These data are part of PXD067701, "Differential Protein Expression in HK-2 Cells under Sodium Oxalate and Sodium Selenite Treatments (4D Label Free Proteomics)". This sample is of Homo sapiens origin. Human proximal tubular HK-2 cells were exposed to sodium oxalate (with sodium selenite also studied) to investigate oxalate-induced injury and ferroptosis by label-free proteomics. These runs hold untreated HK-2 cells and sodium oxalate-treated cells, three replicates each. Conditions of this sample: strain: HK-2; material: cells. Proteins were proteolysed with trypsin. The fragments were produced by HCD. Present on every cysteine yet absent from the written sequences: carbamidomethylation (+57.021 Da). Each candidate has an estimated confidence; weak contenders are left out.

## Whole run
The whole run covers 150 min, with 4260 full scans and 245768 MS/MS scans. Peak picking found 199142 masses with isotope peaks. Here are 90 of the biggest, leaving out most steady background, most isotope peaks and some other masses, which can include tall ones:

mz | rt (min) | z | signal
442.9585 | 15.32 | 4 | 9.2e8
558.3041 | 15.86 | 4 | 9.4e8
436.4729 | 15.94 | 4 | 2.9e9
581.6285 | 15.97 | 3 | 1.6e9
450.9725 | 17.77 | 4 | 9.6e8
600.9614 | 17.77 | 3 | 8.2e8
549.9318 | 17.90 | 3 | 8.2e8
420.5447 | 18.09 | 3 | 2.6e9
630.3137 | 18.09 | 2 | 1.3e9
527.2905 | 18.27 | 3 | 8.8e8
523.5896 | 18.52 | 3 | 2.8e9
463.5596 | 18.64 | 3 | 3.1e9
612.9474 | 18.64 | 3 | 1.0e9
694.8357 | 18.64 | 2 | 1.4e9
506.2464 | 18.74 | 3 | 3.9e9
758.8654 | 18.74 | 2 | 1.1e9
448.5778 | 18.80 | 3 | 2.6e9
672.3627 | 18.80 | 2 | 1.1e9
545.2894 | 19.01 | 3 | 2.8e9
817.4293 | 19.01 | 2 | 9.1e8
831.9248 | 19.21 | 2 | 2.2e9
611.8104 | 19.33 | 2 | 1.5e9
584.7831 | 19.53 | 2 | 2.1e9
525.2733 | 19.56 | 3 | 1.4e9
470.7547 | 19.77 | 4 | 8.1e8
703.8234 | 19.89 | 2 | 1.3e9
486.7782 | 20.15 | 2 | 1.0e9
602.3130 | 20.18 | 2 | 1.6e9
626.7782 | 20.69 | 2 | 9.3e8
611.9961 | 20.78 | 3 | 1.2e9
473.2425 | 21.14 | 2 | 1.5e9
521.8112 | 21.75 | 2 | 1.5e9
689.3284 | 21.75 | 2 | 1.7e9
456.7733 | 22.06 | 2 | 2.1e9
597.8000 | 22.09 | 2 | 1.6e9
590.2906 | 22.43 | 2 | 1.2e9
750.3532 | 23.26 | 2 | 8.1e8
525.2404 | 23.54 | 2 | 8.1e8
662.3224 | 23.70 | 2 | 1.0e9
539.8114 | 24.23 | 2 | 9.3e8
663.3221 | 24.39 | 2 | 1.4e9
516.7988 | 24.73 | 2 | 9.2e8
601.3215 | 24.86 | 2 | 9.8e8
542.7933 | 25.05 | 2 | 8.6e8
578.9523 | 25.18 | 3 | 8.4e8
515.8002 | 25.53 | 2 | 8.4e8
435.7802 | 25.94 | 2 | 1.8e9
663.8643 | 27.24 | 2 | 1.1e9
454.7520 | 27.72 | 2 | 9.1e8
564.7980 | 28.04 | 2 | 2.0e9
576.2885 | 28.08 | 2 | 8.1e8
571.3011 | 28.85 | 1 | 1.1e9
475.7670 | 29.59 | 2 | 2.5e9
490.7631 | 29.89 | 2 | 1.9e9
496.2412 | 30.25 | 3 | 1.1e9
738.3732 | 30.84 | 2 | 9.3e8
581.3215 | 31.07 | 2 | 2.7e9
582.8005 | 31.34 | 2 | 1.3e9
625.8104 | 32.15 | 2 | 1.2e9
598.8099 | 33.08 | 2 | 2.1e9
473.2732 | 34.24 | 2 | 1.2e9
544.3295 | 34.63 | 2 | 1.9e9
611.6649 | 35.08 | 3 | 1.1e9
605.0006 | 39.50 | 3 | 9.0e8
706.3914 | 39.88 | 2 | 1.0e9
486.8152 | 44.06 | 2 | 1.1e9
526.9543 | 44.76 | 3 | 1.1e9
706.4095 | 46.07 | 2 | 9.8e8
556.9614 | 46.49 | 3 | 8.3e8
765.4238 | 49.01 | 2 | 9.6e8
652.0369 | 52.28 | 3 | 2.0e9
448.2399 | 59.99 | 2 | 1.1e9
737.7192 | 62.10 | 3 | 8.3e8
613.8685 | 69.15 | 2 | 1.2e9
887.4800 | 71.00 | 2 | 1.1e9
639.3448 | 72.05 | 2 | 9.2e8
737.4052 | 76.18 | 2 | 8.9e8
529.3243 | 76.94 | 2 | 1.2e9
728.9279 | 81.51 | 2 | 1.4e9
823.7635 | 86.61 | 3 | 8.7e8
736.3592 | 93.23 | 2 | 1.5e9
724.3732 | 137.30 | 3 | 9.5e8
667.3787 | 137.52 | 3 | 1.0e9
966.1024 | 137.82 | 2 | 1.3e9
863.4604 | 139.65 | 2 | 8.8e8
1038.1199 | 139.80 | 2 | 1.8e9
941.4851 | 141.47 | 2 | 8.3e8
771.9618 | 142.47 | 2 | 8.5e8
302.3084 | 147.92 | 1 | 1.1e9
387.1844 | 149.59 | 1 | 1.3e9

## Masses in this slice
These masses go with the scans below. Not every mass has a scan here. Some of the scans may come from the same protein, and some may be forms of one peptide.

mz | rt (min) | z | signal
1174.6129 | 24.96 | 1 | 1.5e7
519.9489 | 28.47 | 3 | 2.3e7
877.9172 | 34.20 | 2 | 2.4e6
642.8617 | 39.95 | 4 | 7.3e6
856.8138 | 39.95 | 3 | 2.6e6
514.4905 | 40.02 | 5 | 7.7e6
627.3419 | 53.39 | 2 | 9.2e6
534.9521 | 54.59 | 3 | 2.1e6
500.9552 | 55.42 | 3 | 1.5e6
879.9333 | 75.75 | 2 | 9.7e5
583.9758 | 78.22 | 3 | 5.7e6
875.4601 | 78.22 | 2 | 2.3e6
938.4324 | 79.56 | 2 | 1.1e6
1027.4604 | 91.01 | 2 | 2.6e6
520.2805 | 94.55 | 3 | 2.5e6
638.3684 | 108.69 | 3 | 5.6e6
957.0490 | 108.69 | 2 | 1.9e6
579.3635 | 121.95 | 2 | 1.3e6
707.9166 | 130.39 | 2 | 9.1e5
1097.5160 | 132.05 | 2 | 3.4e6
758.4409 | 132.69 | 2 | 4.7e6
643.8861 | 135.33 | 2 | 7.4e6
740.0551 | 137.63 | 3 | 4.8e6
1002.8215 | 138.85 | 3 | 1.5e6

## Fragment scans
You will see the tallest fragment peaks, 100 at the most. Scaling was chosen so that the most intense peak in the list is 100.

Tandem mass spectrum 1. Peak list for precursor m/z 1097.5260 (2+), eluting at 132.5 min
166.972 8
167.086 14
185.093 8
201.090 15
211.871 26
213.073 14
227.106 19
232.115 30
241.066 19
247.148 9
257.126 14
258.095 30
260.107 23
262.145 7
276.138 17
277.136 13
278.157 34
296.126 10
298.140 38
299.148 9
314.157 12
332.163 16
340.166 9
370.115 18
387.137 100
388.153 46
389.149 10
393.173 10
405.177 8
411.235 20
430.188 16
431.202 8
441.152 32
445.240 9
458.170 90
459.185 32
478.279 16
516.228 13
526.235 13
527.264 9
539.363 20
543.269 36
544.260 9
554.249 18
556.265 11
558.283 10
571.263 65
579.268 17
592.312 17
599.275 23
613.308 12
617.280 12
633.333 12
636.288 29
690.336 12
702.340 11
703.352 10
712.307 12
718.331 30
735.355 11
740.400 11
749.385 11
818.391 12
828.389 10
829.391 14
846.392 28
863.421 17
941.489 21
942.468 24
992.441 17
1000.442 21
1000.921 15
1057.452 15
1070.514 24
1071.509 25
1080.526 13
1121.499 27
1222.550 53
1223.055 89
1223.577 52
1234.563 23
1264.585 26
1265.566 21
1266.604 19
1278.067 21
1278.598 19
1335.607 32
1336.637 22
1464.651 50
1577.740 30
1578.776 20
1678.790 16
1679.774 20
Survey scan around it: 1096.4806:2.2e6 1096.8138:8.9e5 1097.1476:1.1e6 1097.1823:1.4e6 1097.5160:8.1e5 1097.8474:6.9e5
Candidates:
1. CVQQTIETIEENIGWMDK: secure, 99%
From: Endoplasmic reticulum aminopeptidase 1 (ERAP1, Q9NZ08)
Assigned peaks: 232.115 -> a2 | 260.107 -> b2 | 393.173 -> y3 | 516.228 -> b4 | 579.268 -> y4 | 617.280 -> b5 | 636.288 -> y5 | 846.392 -> y7-NH3 | 863.421 -> y7 | 992.441 -> y8 | 1121.499 -> y9 | 1234.563 -> y10 | 1335.607 -> y11 | 1464.651 -> y12 | 1577.740 -> y13 | 1678.790 -> y14

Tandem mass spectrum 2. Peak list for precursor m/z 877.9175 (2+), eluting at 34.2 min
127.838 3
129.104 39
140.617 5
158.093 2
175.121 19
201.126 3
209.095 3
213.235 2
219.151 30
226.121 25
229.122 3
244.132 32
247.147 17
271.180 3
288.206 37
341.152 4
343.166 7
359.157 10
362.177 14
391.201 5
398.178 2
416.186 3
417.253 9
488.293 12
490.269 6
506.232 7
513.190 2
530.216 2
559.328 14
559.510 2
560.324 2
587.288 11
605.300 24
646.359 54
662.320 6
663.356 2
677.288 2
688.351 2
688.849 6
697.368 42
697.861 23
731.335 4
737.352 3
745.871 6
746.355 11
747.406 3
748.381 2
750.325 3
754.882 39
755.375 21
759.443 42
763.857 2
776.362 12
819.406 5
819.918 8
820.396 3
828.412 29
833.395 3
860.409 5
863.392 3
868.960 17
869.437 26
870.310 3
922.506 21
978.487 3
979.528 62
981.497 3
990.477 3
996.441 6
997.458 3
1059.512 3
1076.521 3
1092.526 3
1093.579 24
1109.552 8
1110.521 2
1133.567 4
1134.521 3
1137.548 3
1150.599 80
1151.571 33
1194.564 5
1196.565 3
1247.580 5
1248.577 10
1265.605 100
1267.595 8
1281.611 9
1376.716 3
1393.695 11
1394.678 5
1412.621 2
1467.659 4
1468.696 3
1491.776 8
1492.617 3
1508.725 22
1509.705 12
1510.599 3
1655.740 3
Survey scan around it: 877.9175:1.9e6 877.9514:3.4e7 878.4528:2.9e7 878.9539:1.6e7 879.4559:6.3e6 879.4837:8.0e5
Candidates:
1. DINMSGFNETDDLKR: favoured, 75%
From: Plastin-3 (PLS3, P13797), if the peptide is right
Assigned peaks: 158.093 -> y1-NH3 | 175.121 -> y1 | 201.126 -> a2 | 229.122 -> b2 | 343.166 -> b3 | 646.359 -> y5 | 747.406 -> y6 | 763.857 -> y13++ | 820.396 -> y14++ | 990.477 -> y8 | 1137.548 -> y9 | 1194.564 -> y10 | 1281.611 -> y11 | 1412.621 -> y12 | 1509.705 -> y13-NH3

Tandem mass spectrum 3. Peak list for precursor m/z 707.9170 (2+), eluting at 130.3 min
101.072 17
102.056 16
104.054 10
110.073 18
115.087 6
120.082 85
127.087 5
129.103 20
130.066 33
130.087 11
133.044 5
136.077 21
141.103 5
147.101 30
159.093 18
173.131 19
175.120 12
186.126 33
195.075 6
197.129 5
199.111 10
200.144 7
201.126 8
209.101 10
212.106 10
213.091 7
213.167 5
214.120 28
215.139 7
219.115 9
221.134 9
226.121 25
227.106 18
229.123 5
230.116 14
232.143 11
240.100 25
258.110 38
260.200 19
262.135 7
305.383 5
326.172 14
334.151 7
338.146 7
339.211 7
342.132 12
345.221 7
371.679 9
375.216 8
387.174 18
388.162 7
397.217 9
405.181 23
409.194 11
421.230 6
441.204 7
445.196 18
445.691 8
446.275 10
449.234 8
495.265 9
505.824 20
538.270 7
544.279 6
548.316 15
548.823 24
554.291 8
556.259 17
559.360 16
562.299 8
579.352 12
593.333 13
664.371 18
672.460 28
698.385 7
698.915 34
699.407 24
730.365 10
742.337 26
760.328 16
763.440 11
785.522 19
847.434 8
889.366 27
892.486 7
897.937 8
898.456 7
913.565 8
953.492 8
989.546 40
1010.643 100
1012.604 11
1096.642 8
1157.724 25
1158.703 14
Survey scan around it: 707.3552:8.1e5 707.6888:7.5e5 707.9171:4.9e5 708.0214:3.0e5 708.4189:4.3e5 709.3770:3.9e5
Candidates:
1. QEFPQILTLIGR: secure, 99%
From: Endoplasmic reticulum aminopeptidase 1 (ERAP1, Q9NZ08)
Assigned peaks: 101.072 -> a1 | 102.056 -> Imm-E | 120.082 -> Imm-F | 175.120 -> y1 | 230.116 -> a2 | 232.143 -> y2 | 240.100 -> b2-H2O | 258.110 -> b2 | 345.221 -> y3 | 387.174 -> b3-H2O | 405.181 -> b3 | 505.824 -> y9++ | 559.360 -> y5 | 579.352 -> y10++ | 698.915 -> parent-H2O++ | 699.407 -> parent-NH3++ | 785.522 -> y7 | 913.565 -> y8 | 1010.643 -> y9 | 1157.724 -> y10

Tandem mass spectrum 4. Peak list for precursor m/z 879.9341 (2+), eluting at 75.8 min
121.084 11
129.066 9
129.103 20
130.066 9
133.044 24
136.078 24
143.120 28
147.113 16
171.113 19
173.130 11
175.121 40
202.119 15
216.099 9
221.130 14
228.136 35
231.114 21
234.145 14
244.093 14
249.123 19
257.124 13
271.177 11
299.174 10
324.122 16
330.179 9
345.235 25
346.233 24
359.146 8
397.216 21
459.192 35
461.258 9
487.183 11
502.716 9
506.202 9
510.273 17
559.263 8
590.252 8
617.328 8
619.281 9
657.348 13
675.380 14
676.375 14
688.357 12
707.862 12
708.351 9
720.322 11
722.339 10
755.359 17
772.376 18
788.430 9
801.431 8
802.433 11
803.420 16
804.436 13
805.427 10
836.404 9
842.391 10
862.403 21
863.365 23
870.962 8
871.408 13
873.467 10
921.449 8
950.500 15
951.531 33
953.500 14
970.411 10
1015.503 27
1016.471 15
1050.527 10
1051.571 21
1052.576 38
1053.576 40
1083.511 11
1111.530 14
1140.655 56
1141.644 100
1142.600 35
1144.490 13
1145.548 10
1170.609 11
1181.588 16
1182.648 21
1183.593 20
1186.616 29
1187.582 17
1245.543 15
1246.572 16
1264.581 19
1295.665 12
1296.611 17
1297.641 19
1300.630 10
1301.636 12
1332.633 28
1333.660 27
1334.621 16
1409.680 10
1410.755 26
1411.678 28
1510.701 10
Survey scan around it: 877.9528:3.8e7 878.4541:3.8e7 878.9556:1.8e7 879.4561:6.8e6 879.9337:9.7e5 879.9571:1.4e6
Candidates:
1. AVGAQSTEGWDFLYSK: secure, 99%
From: Endoplasmic reticulum aminopeptidase 1 (ERAP1, Q9NZ08)
Assigned peaks: 129.103 -> y1-H2O | 136.078 -> Imm-Y | 143.120 -> a2 | 147.113 -> y1 | 171.113 -> b2 | 228.136 -> b3 | 234.145 -> y2 | 271.177 -> a4 | 299.174 -> b4 | 397.216 -> y3 | 657.348 -> y5 | 722.339 -> y12-NH3++ | 755.359 -> y6-NH3 | 772.376 -> y6 | 871.408 -> parent-NH3++ | 970.411 -> b10-NH3 | 1015.503 -> y8 | 1332.633 -> y11

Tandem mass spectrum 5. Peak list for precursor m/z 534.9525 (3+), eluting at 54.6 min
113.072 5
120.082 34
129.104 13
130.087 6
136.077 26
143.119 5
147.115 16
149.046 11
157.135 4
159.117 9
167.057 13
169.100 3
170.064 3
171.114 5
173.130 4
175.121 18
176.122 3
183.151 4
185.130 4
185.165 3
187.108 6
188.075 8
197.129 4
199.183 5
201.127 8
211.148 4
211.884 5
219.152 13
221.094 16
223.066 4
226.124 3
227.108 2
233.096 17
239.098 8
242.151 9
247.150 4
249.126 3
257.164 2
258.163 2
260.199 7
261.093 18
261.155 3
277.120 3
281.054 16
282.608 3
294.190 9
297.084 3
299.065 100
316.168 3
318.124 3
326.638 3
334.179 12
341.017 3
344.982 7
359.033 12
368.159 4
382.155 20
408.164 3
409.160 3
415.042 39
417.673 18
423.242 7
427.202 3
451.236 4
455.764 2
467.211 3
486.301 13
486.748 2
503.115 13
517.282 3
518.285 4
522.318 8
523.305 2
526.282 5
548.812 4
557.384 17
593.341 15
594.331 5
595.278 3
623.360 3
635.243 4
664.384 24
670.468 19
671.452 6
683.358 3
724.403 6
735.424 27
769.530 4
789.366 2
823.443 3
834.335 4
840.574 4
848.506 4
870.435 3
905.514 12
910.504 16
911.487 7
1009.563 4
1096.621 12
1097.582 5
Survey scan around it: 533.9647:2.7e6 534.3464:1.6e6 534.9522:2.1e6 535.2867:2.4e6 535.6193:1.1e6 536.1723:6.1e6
Candidates:
1. MEFVSVSVTHPELK: secure, 99%
From: Endoplasmic reticulum aminopeptidase 1 (ERAP1, Q9NZ08)
Assigned peaks: 120.082 -> Imm-F | 129.104 -> y1-H2O | 130.087 -> y1-NH3 | 147.115 -> y1 | 233.096 -> a2 | 260.199 -> y2 | 261.093 -> b2 | 408.164 -> b3 | 455.764 -> y8++ | 486.301 -> y4 | 548.812 -> y10++ | 623.360 -> y5 | 724.403 -> y6 | 910.504 -> y8 | 1009.563 -> y9 | 1096.621 -> y10

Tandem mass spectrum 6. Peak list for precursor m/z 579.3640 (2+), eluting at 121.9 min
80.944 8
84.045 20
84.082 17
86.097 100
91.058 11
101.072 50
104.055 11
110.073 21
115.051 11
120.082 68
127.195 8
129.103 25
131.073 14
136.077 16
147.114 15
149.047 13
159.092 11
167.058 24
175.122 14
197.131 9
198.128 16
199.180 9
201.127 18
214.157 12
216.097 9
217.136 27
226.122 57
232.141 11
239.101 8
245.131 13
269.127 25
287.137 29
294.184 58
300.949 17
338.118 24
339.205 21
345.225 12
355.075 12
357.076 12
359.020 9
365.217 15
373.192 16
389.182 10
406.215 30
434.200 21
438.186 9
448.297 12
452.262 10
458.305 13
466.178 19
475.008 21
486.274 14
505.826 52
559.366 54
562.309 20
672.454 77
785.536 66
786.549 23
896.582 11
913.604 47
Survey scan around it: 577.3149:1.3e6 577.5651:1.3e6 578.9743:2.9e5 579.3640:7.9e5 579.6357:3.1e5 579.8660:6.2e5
Relative to scan 3, the neutral mass is about 257.11 Da lighter. Shared peaks include that scan's y1, y2, y3, y5, y7 and y9++.
Candidates:
1. FPQILTLIGR: secure, 99%
From: Endoplasmic reticulum aminopeptidase 1 (ERAP1, Q9NZ08)
Assigned peaks: 84.045 -> Imm-Q-NH3 | 86.097 -> Imm-L/I | 101.072 -> Imm-Q | 120.082 -> Imm-F | 175.122 -> y1 | 217.136 -> a2 | 232.141 -> y2 | 245.131 -> b2 | 339.205 -> PQI internal | 345.225 -> y3 | 373.192 -> b3 | 448.297 -> y8-H2O++ | 458.305 -> y4 | 486.274 -> b4 | 505.826 -> y9++ | 559.366 -> y5 | 672.454 -> y6 | 785.536 -> y7 | 896.582 -> y8-NH3 | 913.604 -> y8

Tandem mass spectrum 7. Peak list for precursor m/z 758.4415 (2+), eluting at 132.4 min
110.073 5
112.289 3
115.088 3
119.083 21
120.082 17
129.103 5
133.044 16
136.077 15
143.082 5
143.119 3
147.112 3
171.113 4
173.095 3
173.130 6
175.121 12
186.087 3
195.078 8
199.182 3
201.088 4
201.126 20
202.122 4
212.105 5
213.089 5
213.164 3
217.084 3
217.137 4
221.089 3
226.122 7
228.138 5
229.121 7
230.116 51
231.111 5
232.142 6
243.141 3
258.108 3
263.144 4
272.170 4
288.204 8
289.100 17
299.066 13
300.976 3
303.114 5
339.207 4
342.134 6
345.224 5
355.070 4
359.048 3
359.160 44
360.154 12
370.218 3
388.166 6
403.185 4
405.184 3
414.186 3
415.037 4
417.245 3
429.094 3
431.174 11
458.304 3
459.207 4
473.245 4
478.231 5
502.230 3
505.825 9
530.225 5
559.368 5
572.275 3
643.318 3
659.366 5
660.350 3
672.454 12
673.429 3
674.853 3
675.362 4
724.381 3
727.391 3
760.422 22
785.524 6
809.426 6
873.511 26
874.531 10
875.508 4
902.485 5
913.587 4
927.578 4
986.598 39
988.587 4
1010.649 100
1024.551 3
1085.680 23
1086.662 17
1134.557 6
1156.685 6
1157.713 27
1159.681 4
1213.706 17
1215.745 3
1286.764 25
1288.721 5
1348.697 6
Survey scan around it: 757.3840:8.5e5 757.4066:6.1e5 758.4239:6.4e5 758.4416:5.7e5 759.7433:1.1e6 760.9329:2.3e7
Relative to scan 3, the neutral mass is about 101.05 Da heavier. Recurring here: that scan's y1, y2, y3, y5, y7, y9, y9++ and y10. Shifted by that mass: that scan's b2 to 359.160 (b3 here).
Candidates:
1. TQEFPQILTLIGR: secure, 99%
From: Endoplasmic reticulum aminopeptidase 1 (ERAP1, Q9NZ08)
Assigned peaks: 120.082 -> Imm-F | 175.121 -> y1 | 202.122 -> a2 | 212.105 -> b2-H2O | 213.089 -> b2-NH3 | 230.116 -> b2 | 232.142 -> y2 | 339.207 -> PQI internal | 342.134 -> b3-NH3 | 345.224 -> y3 | 359.160 -> b3 | 458.304 -> y4 | 502.230 -> QEFP internal | 505.825 -> y9++ | 559.368 -> y5 | 672.454 -> y6 | 785.524 -> y7 | 913.587 -> y8 | 1010.649 -> y9 | 1157.713 -> y10 | 1286.764 -> y11

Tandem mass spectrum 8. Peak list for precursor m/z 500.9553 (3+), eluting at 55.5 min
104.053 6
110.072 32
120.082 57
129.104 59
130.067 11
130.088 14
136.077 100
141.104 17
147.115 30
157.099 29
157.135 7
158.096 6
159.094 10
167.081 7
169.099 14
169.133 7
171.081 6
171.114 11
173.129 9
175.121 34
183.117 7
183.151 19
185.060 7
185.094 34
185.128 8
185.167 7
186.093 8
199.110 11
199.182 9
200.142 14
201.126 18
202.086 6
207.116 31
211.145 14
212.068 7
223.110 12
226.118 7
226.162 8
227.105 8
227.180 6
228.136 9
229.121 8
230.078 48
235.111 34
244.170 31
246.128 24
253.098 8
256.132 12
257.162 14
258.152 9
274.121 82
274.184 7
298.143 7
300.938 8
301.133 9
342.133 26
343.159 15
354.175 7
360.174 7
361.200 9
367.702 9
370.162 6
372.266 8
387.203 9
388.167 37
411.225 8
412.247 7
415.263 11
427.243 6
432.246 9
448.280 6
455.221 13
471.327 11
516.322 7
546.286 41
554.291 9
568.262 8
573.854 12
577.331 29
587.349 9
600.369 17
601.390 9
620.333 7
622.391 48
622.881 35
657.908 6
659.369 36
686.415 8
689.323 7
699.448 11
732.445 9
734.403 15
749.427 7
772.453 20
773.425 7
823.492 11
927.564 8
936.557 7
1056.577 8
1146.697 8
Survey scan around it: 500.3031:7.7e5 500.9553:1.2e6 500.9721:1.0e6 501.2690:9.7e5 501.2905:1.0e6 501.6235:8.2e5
Candidates:
1. YALPEDLVEVKPK: secure, 99%
From: Plastin-3 (PLS3, P13797)
Assigned peaks: 129.104 -> y1-H2O | 130.088 -> y1-NH3 | 136.077 -> Imm-Y | 147.115 -> y1 | 207.116 -> a2 | 235.111 -> b2 | 244.170 -> y2 | 342.133 -> PED internal | 372.266 -> y3 | 427.243 -> b4-H2O | 455.221 -> LPED internal | 554.291 -> PEDLV internal | 577.331 -> y10++ | 689.323 -> b6 | 699.448 -> y6 | 927.564 -> y8

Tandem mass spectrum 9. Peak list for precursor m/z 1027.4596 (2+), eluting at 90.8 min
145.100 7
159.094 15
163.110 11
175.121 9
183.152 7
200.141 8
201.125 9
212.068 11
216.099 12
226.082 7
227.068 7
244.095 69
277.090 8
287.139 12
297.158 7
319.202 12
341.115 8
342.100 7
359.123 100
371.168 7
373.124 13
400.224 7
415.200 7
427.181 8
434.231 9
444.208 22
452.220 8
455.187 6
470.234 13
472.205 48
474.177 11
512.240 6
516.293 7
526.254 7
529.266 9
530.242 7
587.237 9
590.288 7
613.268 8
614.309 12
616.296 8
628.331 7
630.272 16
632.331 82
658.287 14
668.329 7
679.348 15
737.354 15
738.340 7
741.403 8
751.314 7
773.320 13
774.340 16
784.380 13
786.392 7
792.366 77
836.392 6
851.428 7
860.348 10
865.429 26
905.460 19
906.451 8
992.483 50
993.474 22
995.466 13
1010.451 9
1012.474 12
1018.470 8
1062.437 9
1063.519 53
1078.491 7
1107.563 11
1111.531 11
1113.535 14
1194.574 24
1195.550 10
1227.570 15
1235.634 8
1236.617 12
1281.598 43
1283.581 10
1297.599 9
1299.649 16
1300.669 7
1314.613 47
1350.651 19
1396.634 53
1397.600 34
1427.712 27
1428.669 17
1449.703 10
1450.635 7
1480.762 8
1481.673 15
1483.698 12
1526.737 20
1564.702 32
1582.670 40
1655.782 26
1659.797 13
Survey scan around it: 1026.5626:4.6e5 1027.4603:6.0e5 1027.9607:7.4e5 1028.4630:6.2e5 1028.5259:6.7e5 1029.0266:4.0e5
Candidates:
1. NEDLWDSMASICP[+15.9949]TDGVK: secure, 99%
From: Endoplasmic reticulum aminopeptidase 1 (ERAP1, Q9NZ08)
Assigned peaks: 159.094 -> Imm-W | 201.125 -> SI internal | 216.099 -> a2 | 226.082 -> b2-H2O | 227.068 -> b2-NH3 | 244.095 -> b2 | 341.115 -> b3-H2O | 342.100 -> b3-NH3 | 359.123 -> b3 | 400.224 -> y4-H2O | 415.200 -> DLW internal | 455.187 -> b4-NH3 | 472.205 -> b4 | 614.309 -> y6-H2O | 632.331 -> y6 | 658.287 -> b5 | 773.320 -> b6 | 774.340 -> y7-H2O | 792.366 -> y7 | 860.348 -> b7 | 905.460 -> y8 | 992.483 -> y9 | 1018.470 -> parent-H2O++ | 1062.437 -> b9 | 1063.519 -> y10 | 1194.574 -> y11 | 1281.598 -> y12 | 1396.634 -> y13 | 1564.702 -> y14-H2O
Probable second peptide in the scan: ATNIEVLSNTFQFTNEAR, 2+, precursor 1028.03. Ions: 175.121 -> y1 | 287.139 -> b3 | 529.266 -> b5 | 865.429 -> y7 | 1314.613 -> y11 | 1427.712 -> y12

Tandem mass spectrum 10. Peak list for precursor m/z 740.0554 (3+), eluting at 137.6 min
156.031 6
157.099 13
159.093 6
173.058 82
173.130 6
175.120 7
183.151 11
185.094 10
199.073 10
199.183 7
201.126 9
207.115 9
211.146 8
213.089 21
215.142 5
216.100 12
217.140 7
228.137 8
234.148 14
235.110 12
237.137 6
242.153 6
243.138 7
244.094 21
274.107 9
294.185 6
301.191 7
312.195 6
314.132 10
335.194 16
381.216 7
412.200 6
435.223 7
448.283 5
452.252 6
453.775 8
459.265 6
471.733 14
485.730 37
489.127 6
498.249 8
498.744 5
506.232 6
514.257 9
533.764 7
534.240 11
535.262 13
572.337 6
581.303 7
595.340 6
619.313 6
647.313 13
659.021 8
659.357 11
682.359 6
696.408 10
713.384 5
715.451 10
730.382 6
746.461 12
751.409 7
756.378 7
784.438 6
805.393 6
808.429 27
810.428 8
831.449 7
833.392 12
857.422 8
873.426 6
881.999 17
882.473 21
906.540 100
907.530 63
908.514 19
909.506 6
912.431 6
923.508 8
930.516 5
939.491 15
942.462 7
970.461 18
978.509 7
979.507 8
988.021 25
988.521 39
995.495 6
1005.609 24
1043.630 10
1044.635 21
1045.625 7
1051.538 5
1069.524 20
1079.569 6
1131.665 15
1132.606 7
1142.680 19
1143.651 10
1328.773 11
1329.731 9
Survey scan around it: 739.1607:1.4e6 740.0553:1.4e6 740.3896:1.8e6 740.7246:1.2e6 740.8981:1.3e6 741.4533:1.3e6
Candidates:
1. DGAPDTGYLWHVPLTFITSK: secure, 99%
From: Endoplasmic reticulum aminopeptidase 1 (ERAP1, Q9NZ08)
Assigned peaks: 159.093 -> y3-H2O++ | 173.058 -> b2 | 216.100 -> a3 | 234.148 -> y2 | 244.094 -> b3 | 274.107 -> DTG internal | 294.185 -> PLT-H2O internal | 312.195 -> PLT internal | 335.194 -> y3 | 435.223 -> TGYL internal | 448.283 -> y4 | 453.775 -> y8++ | 459.265 -> PLTF internal | 595.340 -> y5 | 659.021 -> y17+++ | 659.357 -> y17+++ isotope | 696.408 -> y6 | 831.449 -> y14++ | 881.999 -> y15++ | 906.540 -> y8 | 939.491 -> y16++ | 942.462 -> b17++ | 979.507 -> y17-NH3++ | 988.021 -> y17++ | 988.521 -> y17++ isotope | 1005.609 -> y9 | 1142.680 -> y10

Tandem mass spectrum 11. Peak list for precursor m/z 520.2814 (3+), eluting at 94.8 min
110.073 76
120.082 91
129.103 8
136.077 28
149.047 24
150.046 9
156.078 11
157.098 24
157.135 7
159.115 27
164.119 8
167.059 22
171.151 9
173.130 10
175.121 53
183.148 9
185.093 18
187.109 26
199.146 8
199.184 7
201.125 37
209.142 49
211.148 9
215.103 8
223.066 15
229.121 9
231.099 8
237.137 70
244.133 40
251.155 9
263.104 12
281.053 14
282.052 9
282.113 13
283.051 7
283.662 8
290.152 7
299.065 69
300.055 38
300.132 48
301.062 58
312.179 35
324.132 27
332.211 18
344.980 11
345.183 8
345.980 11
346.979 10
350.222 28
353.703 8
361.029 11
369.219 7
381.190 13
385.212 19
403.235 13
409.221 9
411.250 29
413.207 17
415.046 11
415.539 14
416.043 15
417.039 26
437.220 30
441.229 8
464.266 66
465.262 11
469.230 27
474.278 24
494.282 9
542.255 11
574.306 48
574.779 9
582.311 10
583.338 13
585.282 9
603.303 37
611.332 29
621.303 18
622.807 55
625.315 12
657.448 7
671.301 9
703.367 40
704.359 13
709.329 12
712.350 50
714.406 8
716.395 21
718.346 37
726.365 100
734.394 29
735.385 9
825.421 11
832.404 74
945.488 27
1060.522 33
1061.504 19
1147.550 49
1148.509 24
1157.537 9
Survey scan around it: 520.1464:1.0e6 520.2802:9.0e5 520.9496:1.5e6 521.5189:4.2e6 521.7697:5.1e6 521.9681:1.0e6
Candidates:
1. EGHLPSILSMIHPQ: probable, 90%
From: Large neutral amino acids transporter small subunit 1 (SLC7A5, Q01650)
Assigned peaks: 110.073 -> Imm-H | 244.133 -> y2 | 324.132 -> b3 | 381.190 -> y3 | 409.221 -> a4 | 437.220 -> b4 | 494.282 -> y4 | 603.303 -> b6-H2O | 621.303 -> b6 | 625.315 -> y5 | 712.350 -> y6 | 734.394 -> b7 | 825.421 -> y7

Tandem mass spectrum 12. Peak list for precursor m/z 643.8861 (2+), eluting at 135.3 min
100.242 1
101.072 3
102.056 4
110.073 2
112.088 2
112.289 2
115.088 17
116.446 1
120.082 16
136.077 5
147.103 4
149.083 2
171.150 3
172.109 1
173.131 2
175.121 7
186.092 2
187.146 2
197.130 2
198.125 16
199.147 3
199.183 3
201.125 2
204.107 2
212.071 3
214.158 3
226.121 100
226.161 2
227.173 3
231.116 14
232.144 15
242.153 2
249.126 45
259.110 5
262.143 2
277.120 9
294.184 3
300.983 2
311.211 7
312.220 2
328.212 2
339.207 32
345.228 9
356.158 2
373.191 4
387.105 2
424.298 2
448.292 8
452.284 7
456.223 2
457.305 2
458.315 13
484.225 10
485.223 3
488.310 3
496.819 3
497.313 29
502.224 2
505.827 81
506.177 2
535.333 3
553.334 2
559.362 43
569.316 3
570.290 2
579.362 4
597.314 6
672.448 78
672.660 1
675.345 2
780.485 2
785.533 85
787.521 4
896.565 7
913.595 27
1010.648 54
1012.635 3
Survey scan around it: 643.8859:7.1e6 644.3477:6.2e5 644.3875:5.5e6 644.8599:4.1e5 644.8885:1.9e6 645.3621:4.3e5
Against scan 3, the neutral mass is about 128.06 Da lighter. The peaks in common include scan 3's y1, y2, y3, y5, y7, y9, y9++ and y10++. Moved by the same mass: scan 3's b3 to 277.120 (b2 here).
Candidates:
1. EFPQILTLIGR: secure, 99%
From: Endoplasmic reticulum aminopeptidase 1 (ERAP1, Q9NZ08)
Assigned peaks: 101.072 -> Imm-Q | 102.056 -> a1 | 112.088 -> Imm-R-NH3 | 120.082 -> Imm-F | 175.121 -> y1 | 198.125 -> PQ-CO internal | 214.158 -> QI-CO internal | 226.121 -> PQ internal | 232.144 -> y2 | 242.153 -> QI internal | 249.126 -> a2 | 259.110 -> b2-H2O | 277.120 -> b2 | 328.212 -> y6-NH3++ | 339.207 -> PQI internal | 345.228 -> y3 | 373.191 -> FPQ internal | 448.292 -> y8-H2O++ | 458.315 -> y4 | 484.225 -> b4-H2O | 496.819 -> y9-H2O++ | 497.313 -> y9-NH3++ | 505.827 -> y9++ | 559.362 -> y5 | 579.362 -> y10++ | 597.314 -> b5-H2O | 672.448 -> y6 | 785.533 -> y7 | 896.565 -> y8-NH3 | 913.595 -> y8 | 1010.648 -> y9

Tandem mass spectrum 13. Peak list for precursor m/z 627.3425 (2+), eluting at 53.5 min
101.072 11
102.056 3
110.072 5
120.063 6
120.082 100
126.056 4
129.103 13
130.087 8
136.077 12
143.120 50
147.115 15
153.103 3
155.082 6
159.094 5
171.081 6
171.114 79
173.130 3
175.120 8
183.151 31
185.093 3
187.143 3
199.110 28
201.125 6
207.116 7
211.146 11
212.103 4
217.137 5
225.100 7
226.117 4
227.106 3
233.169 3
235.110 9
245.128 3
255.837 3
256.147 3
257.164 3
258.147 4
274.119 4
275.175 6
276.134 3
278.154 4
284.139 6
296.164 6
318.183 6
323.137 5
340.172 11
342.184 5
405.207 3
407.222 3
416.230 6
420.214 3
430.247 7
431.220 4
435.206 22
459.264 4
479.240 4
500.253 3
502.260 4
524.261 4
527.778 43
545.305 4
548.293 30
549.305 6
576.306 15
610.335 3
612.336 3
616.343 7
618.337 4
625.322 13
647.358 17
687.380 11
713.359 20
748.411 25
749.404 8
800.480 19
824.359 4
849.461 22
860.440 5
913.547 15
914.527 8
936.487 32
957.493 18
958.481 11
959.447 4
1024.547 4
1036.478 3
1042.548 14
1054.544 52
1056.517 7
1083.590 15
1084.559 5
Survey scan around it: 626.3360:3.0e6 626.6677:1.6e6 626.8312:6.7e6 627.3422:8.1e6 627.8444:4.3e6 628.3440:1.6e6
Candidates:
1. GIFSTTVLCQK: secure, 99%
From: Large neutral amino acids transporter small subunit 1 (SLC7A5, Q01650)
Assigned peaks: 101.072 -> Imm-Q | 120.082 -> Imm-F | 129.103 -> y1-H2O | 130.087 -> y1-NH3 | 143.120 -> a2 | 147.115 -> y1 | 153.103 -> b2-H2O | 171.114 -> b2 | 173.130 -> TV-CO internal | 201.125 -> TV internal | 207.116 -> FS-CO internal | 235.110 -> FS internal | 257.164 -> y2-H2O | 258.147 -> y2-NH3 | 275.175 -> y2 | 318.183 -> b3 | 416.230 -> y7-H2O++ | 435.206 -> y3 | 548.293 -> y4 | 618.337 -> parent-H2O++ | 647.358 -> y5 | 748.411 -> y6 | 849.461 -> y7 | 936.487 -> y8

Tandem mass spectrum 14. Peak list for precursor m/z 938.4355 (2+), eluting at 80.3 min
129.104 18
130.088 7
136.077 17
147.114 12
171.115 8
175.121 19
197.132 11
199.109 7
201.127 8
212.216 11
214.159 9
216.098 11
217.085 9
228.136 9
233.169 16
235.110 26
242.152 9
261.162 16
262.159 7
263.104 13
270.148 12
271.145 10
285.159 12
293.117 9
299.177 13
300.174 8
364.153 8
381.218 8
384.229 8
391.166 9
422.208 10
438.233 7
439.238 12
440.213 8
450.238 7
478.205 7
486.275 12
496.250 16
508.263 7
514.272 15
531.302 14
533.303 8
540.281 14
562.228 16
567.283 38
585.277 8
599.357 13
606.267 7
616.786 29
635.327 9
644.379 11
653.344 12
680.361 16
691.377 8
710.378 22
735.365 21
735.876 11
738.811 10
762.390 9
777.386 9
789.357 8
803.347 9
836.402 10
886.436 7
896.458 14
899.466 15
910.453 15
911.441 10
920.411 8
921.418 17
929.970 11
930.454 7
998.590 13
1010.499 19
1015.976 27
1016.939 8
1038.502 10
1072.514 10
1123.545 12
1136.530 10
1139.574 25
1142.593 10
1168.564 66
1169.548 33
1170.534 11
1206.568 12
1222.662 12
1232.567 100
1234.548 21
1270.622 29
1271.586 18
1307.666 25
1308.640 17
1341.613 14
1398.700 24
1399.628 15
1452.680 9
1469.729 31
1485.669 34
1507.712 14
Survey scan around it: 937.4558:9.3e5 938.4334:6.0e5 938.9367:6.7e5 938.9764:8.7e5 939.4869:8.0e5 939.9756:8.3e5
Candidates:
1. DFQSGAMENWGLTTYR: probable, 90%
From: Endoplasmic reticulum aminopeptidase 1 (ERAP1, Q9NZ08)
Assigned peaks: 136.077 -> Imm-Y | 175.121 -> y1 | 235.110 -> a2 | 263.104 -> b2 | 391.166 -> b3 | 422.208 -> y3-NH3 | 439.238 -> y3 | 540.281 -> y4 | 710.378 -> y6 | 896.458 -> y7 | 1010.499 -> y8 | 1341.613 -> y11 | 1485.669 -> y13

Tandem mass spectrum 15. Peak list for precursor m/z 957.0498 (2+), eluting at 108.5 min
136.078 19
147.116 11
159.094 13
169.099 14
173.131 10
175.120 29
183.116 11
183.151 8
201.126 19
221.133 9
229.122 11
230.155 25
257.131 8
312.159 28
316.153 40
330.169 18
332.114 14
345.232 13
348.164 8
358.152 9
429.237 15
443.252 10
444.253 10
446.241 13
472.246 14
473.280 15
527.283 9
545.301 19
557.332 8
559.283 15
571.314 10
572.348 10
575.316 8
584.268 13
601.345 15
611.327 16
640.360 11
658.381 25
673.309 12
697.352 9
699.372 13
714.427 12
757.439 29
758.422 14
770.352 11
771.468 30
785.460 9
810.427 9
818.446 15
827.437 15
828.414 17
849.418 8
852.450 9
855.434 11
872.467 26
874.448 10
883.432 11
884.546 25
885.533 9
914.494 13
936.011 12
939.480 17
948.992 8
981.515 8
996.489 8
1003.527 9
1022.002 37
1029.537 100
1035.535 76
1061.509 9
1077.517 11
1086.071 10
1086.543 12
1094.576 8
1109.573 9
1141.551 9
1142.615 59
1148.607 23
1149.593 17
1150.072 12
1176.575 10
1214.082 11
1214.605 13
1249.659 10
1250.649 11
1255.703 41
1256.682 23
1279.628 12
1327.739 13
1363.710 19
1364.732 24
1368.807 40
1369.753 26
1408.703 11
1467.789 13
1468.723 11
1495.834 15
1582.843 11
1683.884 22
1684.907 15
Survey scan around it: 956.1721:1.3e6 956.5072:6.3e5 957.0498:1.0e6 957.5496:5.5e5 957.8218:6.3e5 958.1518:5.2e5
Candidates:
1. TKTDVLILPEEVEWIK: secure, 99%
From: Endoplasmic reticulum aminopeptidase 1 (ERAP1, Q9NZ08)
Assigned peaks: 147.116 -> y1 | 159.094 -> Imm-W | 230.155 -> b2 | 316.153 -> TDV internal | 429.237 -> TDVL internal | 527.283 -> b5-H2O | 545.301 -> b5 | 575.316 -> y4 | 640.360 -> b6-H2O | 658.381 -> b6 | 771.468 -> b7 | 818.446 -> b14-H2O++ | 827.437 -> b14++ | 884.546 -> b8 | 1029.537 -> y8 | 1142.615 -> y9 | 1255.703 -> y10 | 1368.807 -> y11 | 1467.789 -> b13 | 1582.843 -> y13

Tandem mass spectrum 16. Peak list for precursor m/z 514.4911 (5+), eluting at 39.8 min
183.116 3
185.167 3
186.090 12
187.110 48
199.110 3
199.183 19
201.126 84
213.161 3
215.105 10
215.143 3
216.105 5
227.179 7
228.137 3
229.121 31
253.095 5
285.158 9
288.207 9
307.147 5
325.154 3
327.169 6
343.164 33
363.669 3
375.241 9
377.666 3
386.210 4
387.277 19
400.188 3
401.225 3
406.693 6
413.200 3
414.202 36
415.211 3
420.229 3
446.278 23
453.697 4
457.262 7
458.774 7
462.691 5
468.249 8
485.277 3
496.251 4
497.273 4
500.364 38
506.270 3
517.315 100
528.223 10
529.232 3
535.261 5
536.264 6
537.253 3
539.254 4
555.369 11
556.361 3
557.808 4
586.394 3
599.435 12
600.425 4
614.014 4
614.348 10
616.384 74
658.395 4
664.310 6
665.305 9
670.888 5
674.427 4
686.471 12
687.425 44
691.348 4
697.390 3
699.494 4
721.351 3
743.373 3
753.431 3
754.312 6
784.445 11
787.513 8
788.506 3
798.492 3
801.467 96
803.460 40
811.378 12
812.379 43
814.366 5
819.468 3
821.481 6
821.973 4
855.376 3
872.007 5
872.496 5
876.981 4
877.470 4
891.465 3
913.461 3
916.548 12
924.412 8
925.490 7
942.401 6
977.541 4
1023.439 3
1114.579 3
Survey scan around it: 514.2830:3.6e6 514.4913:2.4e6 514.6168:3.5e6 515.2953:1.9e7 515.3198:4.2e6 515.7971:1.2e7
Candidates:
1. VEITASQPTSTIILHSHHLQISR: probable, 90%
From: Endoplasmic reticulum aminopeptidase 1 (ERAP1, Q9NZ08)
Assigned peaks: 201.126 -> a2 | 229.121 -> b2 | 375.241 -> y3 | 485.277 -> y12+++ | 557.808 -> y9++ | 614.014 -> y16+++ | 614.348 -> y10++ | 616.384 -> y5 | 670.888 -> y11++ | 753.431 -> y6 | 821.481 -> y14++ | 872.007 -> y15++ | 872.496 -> y7-H2O | 977.541 -> y8 | 1114.579 -> y9
Probable second peptide in the scan: DINAVAASLR, 2+, precursor 515.30. Ions: 288.207 -> y2 | 343.164 -> b3 | 414.202 -> b4 | 446.278 -> y4 | 517.315 -> y5 | 687.425 -> y7 | 801.467 -> y8

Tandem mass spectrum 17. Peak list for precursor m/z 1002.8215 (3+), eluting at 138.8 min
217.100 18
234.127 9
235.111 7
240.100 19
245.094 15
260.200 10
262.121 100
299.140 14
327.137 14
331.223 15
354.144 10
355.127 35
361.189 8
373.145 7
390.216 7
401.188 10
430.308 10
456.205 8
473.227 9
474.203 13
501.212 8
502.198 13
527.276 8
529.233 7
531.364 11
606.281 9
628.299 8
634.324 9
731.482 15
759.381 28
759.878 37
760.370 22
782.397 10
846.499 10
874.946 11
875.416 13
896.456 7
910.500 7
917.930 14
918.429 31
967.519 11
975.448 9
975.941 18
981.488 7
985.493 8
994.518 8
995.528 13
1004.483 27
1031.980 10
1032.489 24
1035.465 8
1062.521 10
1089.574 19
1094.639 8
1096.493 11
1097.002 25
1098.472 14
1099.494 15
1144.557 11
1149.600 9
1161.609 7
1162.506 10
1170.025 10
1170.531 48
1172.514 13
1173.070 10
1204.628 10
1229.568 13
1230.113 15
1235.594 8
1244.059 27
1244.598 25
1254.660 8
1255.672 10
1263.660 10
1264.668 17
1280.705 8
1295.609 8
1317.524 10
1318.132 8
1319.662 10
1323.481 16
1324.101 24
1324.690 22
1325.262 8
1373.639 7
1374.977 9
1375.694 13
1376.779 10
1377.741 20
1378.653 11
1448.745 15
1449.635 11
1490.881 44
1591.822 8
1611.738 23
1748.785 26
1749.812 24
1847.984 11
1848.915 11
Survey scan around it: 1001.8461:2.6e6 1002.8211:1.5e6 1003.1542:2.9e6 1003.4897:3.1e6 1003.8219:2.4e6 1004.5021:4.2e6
Candidates:
1. FNVGMNGYYIVHYEDDGWDSLTGLLK: probable, 90%
From: Endoplasmic reticulum aminopeptidase 1 (ERAP1, Q9NZ08)
Assigned peaks: 234.127 -> a2 | 245.094 -> b2-NH3 | 260.200 -> y2 | 262.121 -> b2 | 361.189 -> b3 | 401.188 -> b4-NH3 | 430.308 -> y4 | 731.482 -> y7 | 846.499 -> y8 | 1062.521 -> y18++ | 1089.574 -> y10 | 1204.628 -> y11 | 1229.568 -> y21++ | 1319.662 -> y12 | 1378.653 -> b12-NH3 | 1611.738 -> y14 | 1748.785 -> y15

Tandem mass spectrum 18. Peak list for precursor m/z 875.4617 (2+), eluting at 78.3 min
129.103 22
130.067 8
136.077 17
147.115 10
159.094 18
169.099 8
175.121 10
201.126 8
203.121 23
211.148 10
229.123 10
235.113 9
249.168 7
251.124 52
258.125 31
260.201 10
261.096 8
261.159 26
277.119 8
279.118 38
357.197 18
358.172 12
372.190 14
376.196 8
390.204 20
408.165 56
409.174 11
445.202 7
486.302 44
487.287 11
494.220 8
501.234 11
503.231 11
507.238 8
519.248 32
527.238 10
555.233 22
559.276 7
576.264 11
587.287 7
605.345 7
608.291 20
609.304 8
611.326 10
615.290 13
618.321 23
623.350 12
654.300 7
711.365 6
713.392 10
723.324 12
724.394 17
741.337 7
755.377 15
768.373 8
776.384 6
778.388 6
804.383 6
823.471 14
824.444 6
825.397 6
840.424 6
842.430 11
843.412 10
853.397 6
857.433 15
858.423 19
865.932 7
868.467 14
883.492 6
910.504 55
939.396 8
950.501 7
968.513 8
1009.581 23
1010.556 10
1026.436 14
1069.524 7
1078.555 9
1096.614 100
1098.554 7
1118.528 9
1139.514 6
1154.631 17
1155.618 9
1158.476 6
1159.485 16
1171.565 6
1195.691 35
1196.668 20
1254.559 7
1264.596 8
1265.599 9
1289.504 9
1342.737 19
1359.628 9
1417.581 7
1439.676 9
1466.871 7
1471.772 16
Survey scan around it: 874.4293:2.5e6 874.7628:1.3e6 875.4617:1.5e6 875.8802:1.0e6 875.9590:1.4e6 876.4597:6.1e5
Against scan 5, the neutral mass is about 147.07 Da heavier. Recurring here: that scan's y1, y2, y4, y5, y6, y8, y9 and y10. Shifted by that mass: that scan's b2 to 408.165 (b3 here), b3 to 555.233 (b4 here).
Candidates:
1. FMEFVSVSVTHPELK: secure, 99%
From: Endoplasmic reticulum aminopeptidase 1 (ERAP1, Q9NZ08)
Assigned peaks: 129.103 -> y1-H2O | 147.115 -> y1 | 251.124 -> a2 | 260.201 -> y2 | 279.118 -> b2 | 408.165 -> b3 | 486.302 -> y4 | 527.238 -> a4 | 555.233 -> b4 | 605.345 -> y5-H2O | 623.350 -> y5 | 654.300 -> b5 | 723.324 -> b6-H2O | 724.394 -> y6 | 741.337 -> b6 | 823.471 -> y7 | 910.504 -> y8 | 1009.581 -> y9 | 1096.614 -> y10 | 1195.691 -> y11 | 1264.596 -> b11 | 1265.599 -> b11 isotope | 1342.737 -> y12 | 1471.772 -> y13

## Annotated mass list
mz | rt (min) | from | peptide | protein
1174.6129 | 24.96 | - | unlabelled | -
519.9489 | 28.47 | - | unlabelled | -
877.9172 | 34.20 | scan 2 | DINMSGFNETDDLKR (uncertain) | PLS3, if the peptide is right
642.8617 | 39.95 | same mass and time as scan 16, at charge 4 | VEITASQPTSTIILHSHHLQISR | ERAP1
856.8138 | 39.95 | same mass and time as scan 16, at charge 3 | VEITASQPTSTIILHSHHLQISR | ERAP1
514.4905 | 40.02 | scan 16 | VEITASQPTSTIILHSHHLQISR | ERAP1
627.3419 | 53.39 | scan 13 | GIFSTTVLCQK | SLC7A5
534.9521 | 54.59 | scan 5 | MEFVSVSVTHPELK | ERAP1
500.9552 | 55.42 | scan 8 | YALPEDLVEVKPK | PLS3
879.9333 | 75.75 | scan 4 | AVGAQSTEGWDFLYSK | ERAP1
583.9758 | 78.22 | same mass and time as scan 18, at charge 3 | FMEFVSVSVTHPELK | ERAP1
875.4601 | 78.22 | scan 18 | FMEFVSVSVTHPELK | ERAP1
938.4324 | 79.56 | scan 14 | DFQSGAMENWGLTTYR | ERAP1
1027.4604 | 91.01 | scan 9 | NEDLWDSMASICP[+15.9949]TDGVK | ERAP1
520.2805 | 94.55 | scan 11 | EGHLPSILSMIHPQ | SLC7A5
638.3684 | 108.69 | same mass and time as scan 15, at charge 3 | TKTDVLILPEEVEWIK | ERAP1
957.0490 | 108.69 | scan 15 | TKTDVLILPEEVEWIK | ERAP1
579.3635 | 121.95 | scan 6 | FPQILTLIGR | ERAP1
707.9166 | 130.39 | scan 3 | QEFPQILTLIGR | ERAP1
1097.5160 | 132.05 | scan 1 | CVQQTIETIEENIGWMDK | ERAP1
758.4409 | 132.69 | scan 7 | TQEFPQILTLIGR | ERAP1
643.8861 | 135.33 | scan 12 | EFPQILTLIGR | ERAP1
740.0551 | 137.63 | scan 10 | DGAPDTGYLWHVPLTFITSK | ERAP1
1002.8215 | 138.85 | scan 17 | FNVGMNGYYIVHYEDDGWDSLTGLLK | ERAP1

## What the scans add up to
- Scans 1, 3, 4, 5, 6, 7, 9, 10, 12, 14, 15, 16, 17 and 18: 14 peptides of Endoplasmic reticulum aminopeptidase 1 (ERAP1, Q9NZ08). These scans cover residues 82-104, 313-328, 381-395, 475-492, 554-573, 584-625, 773-788, 829-841 and 907-924 of its 941 residues.
- Scans 11 and 13: 2 peptides of Large neutral amino acids transporter small subunit 1 (SLC7A5, Q01650). These scans cover residues 356-369 and 488-498 of its 507 residues.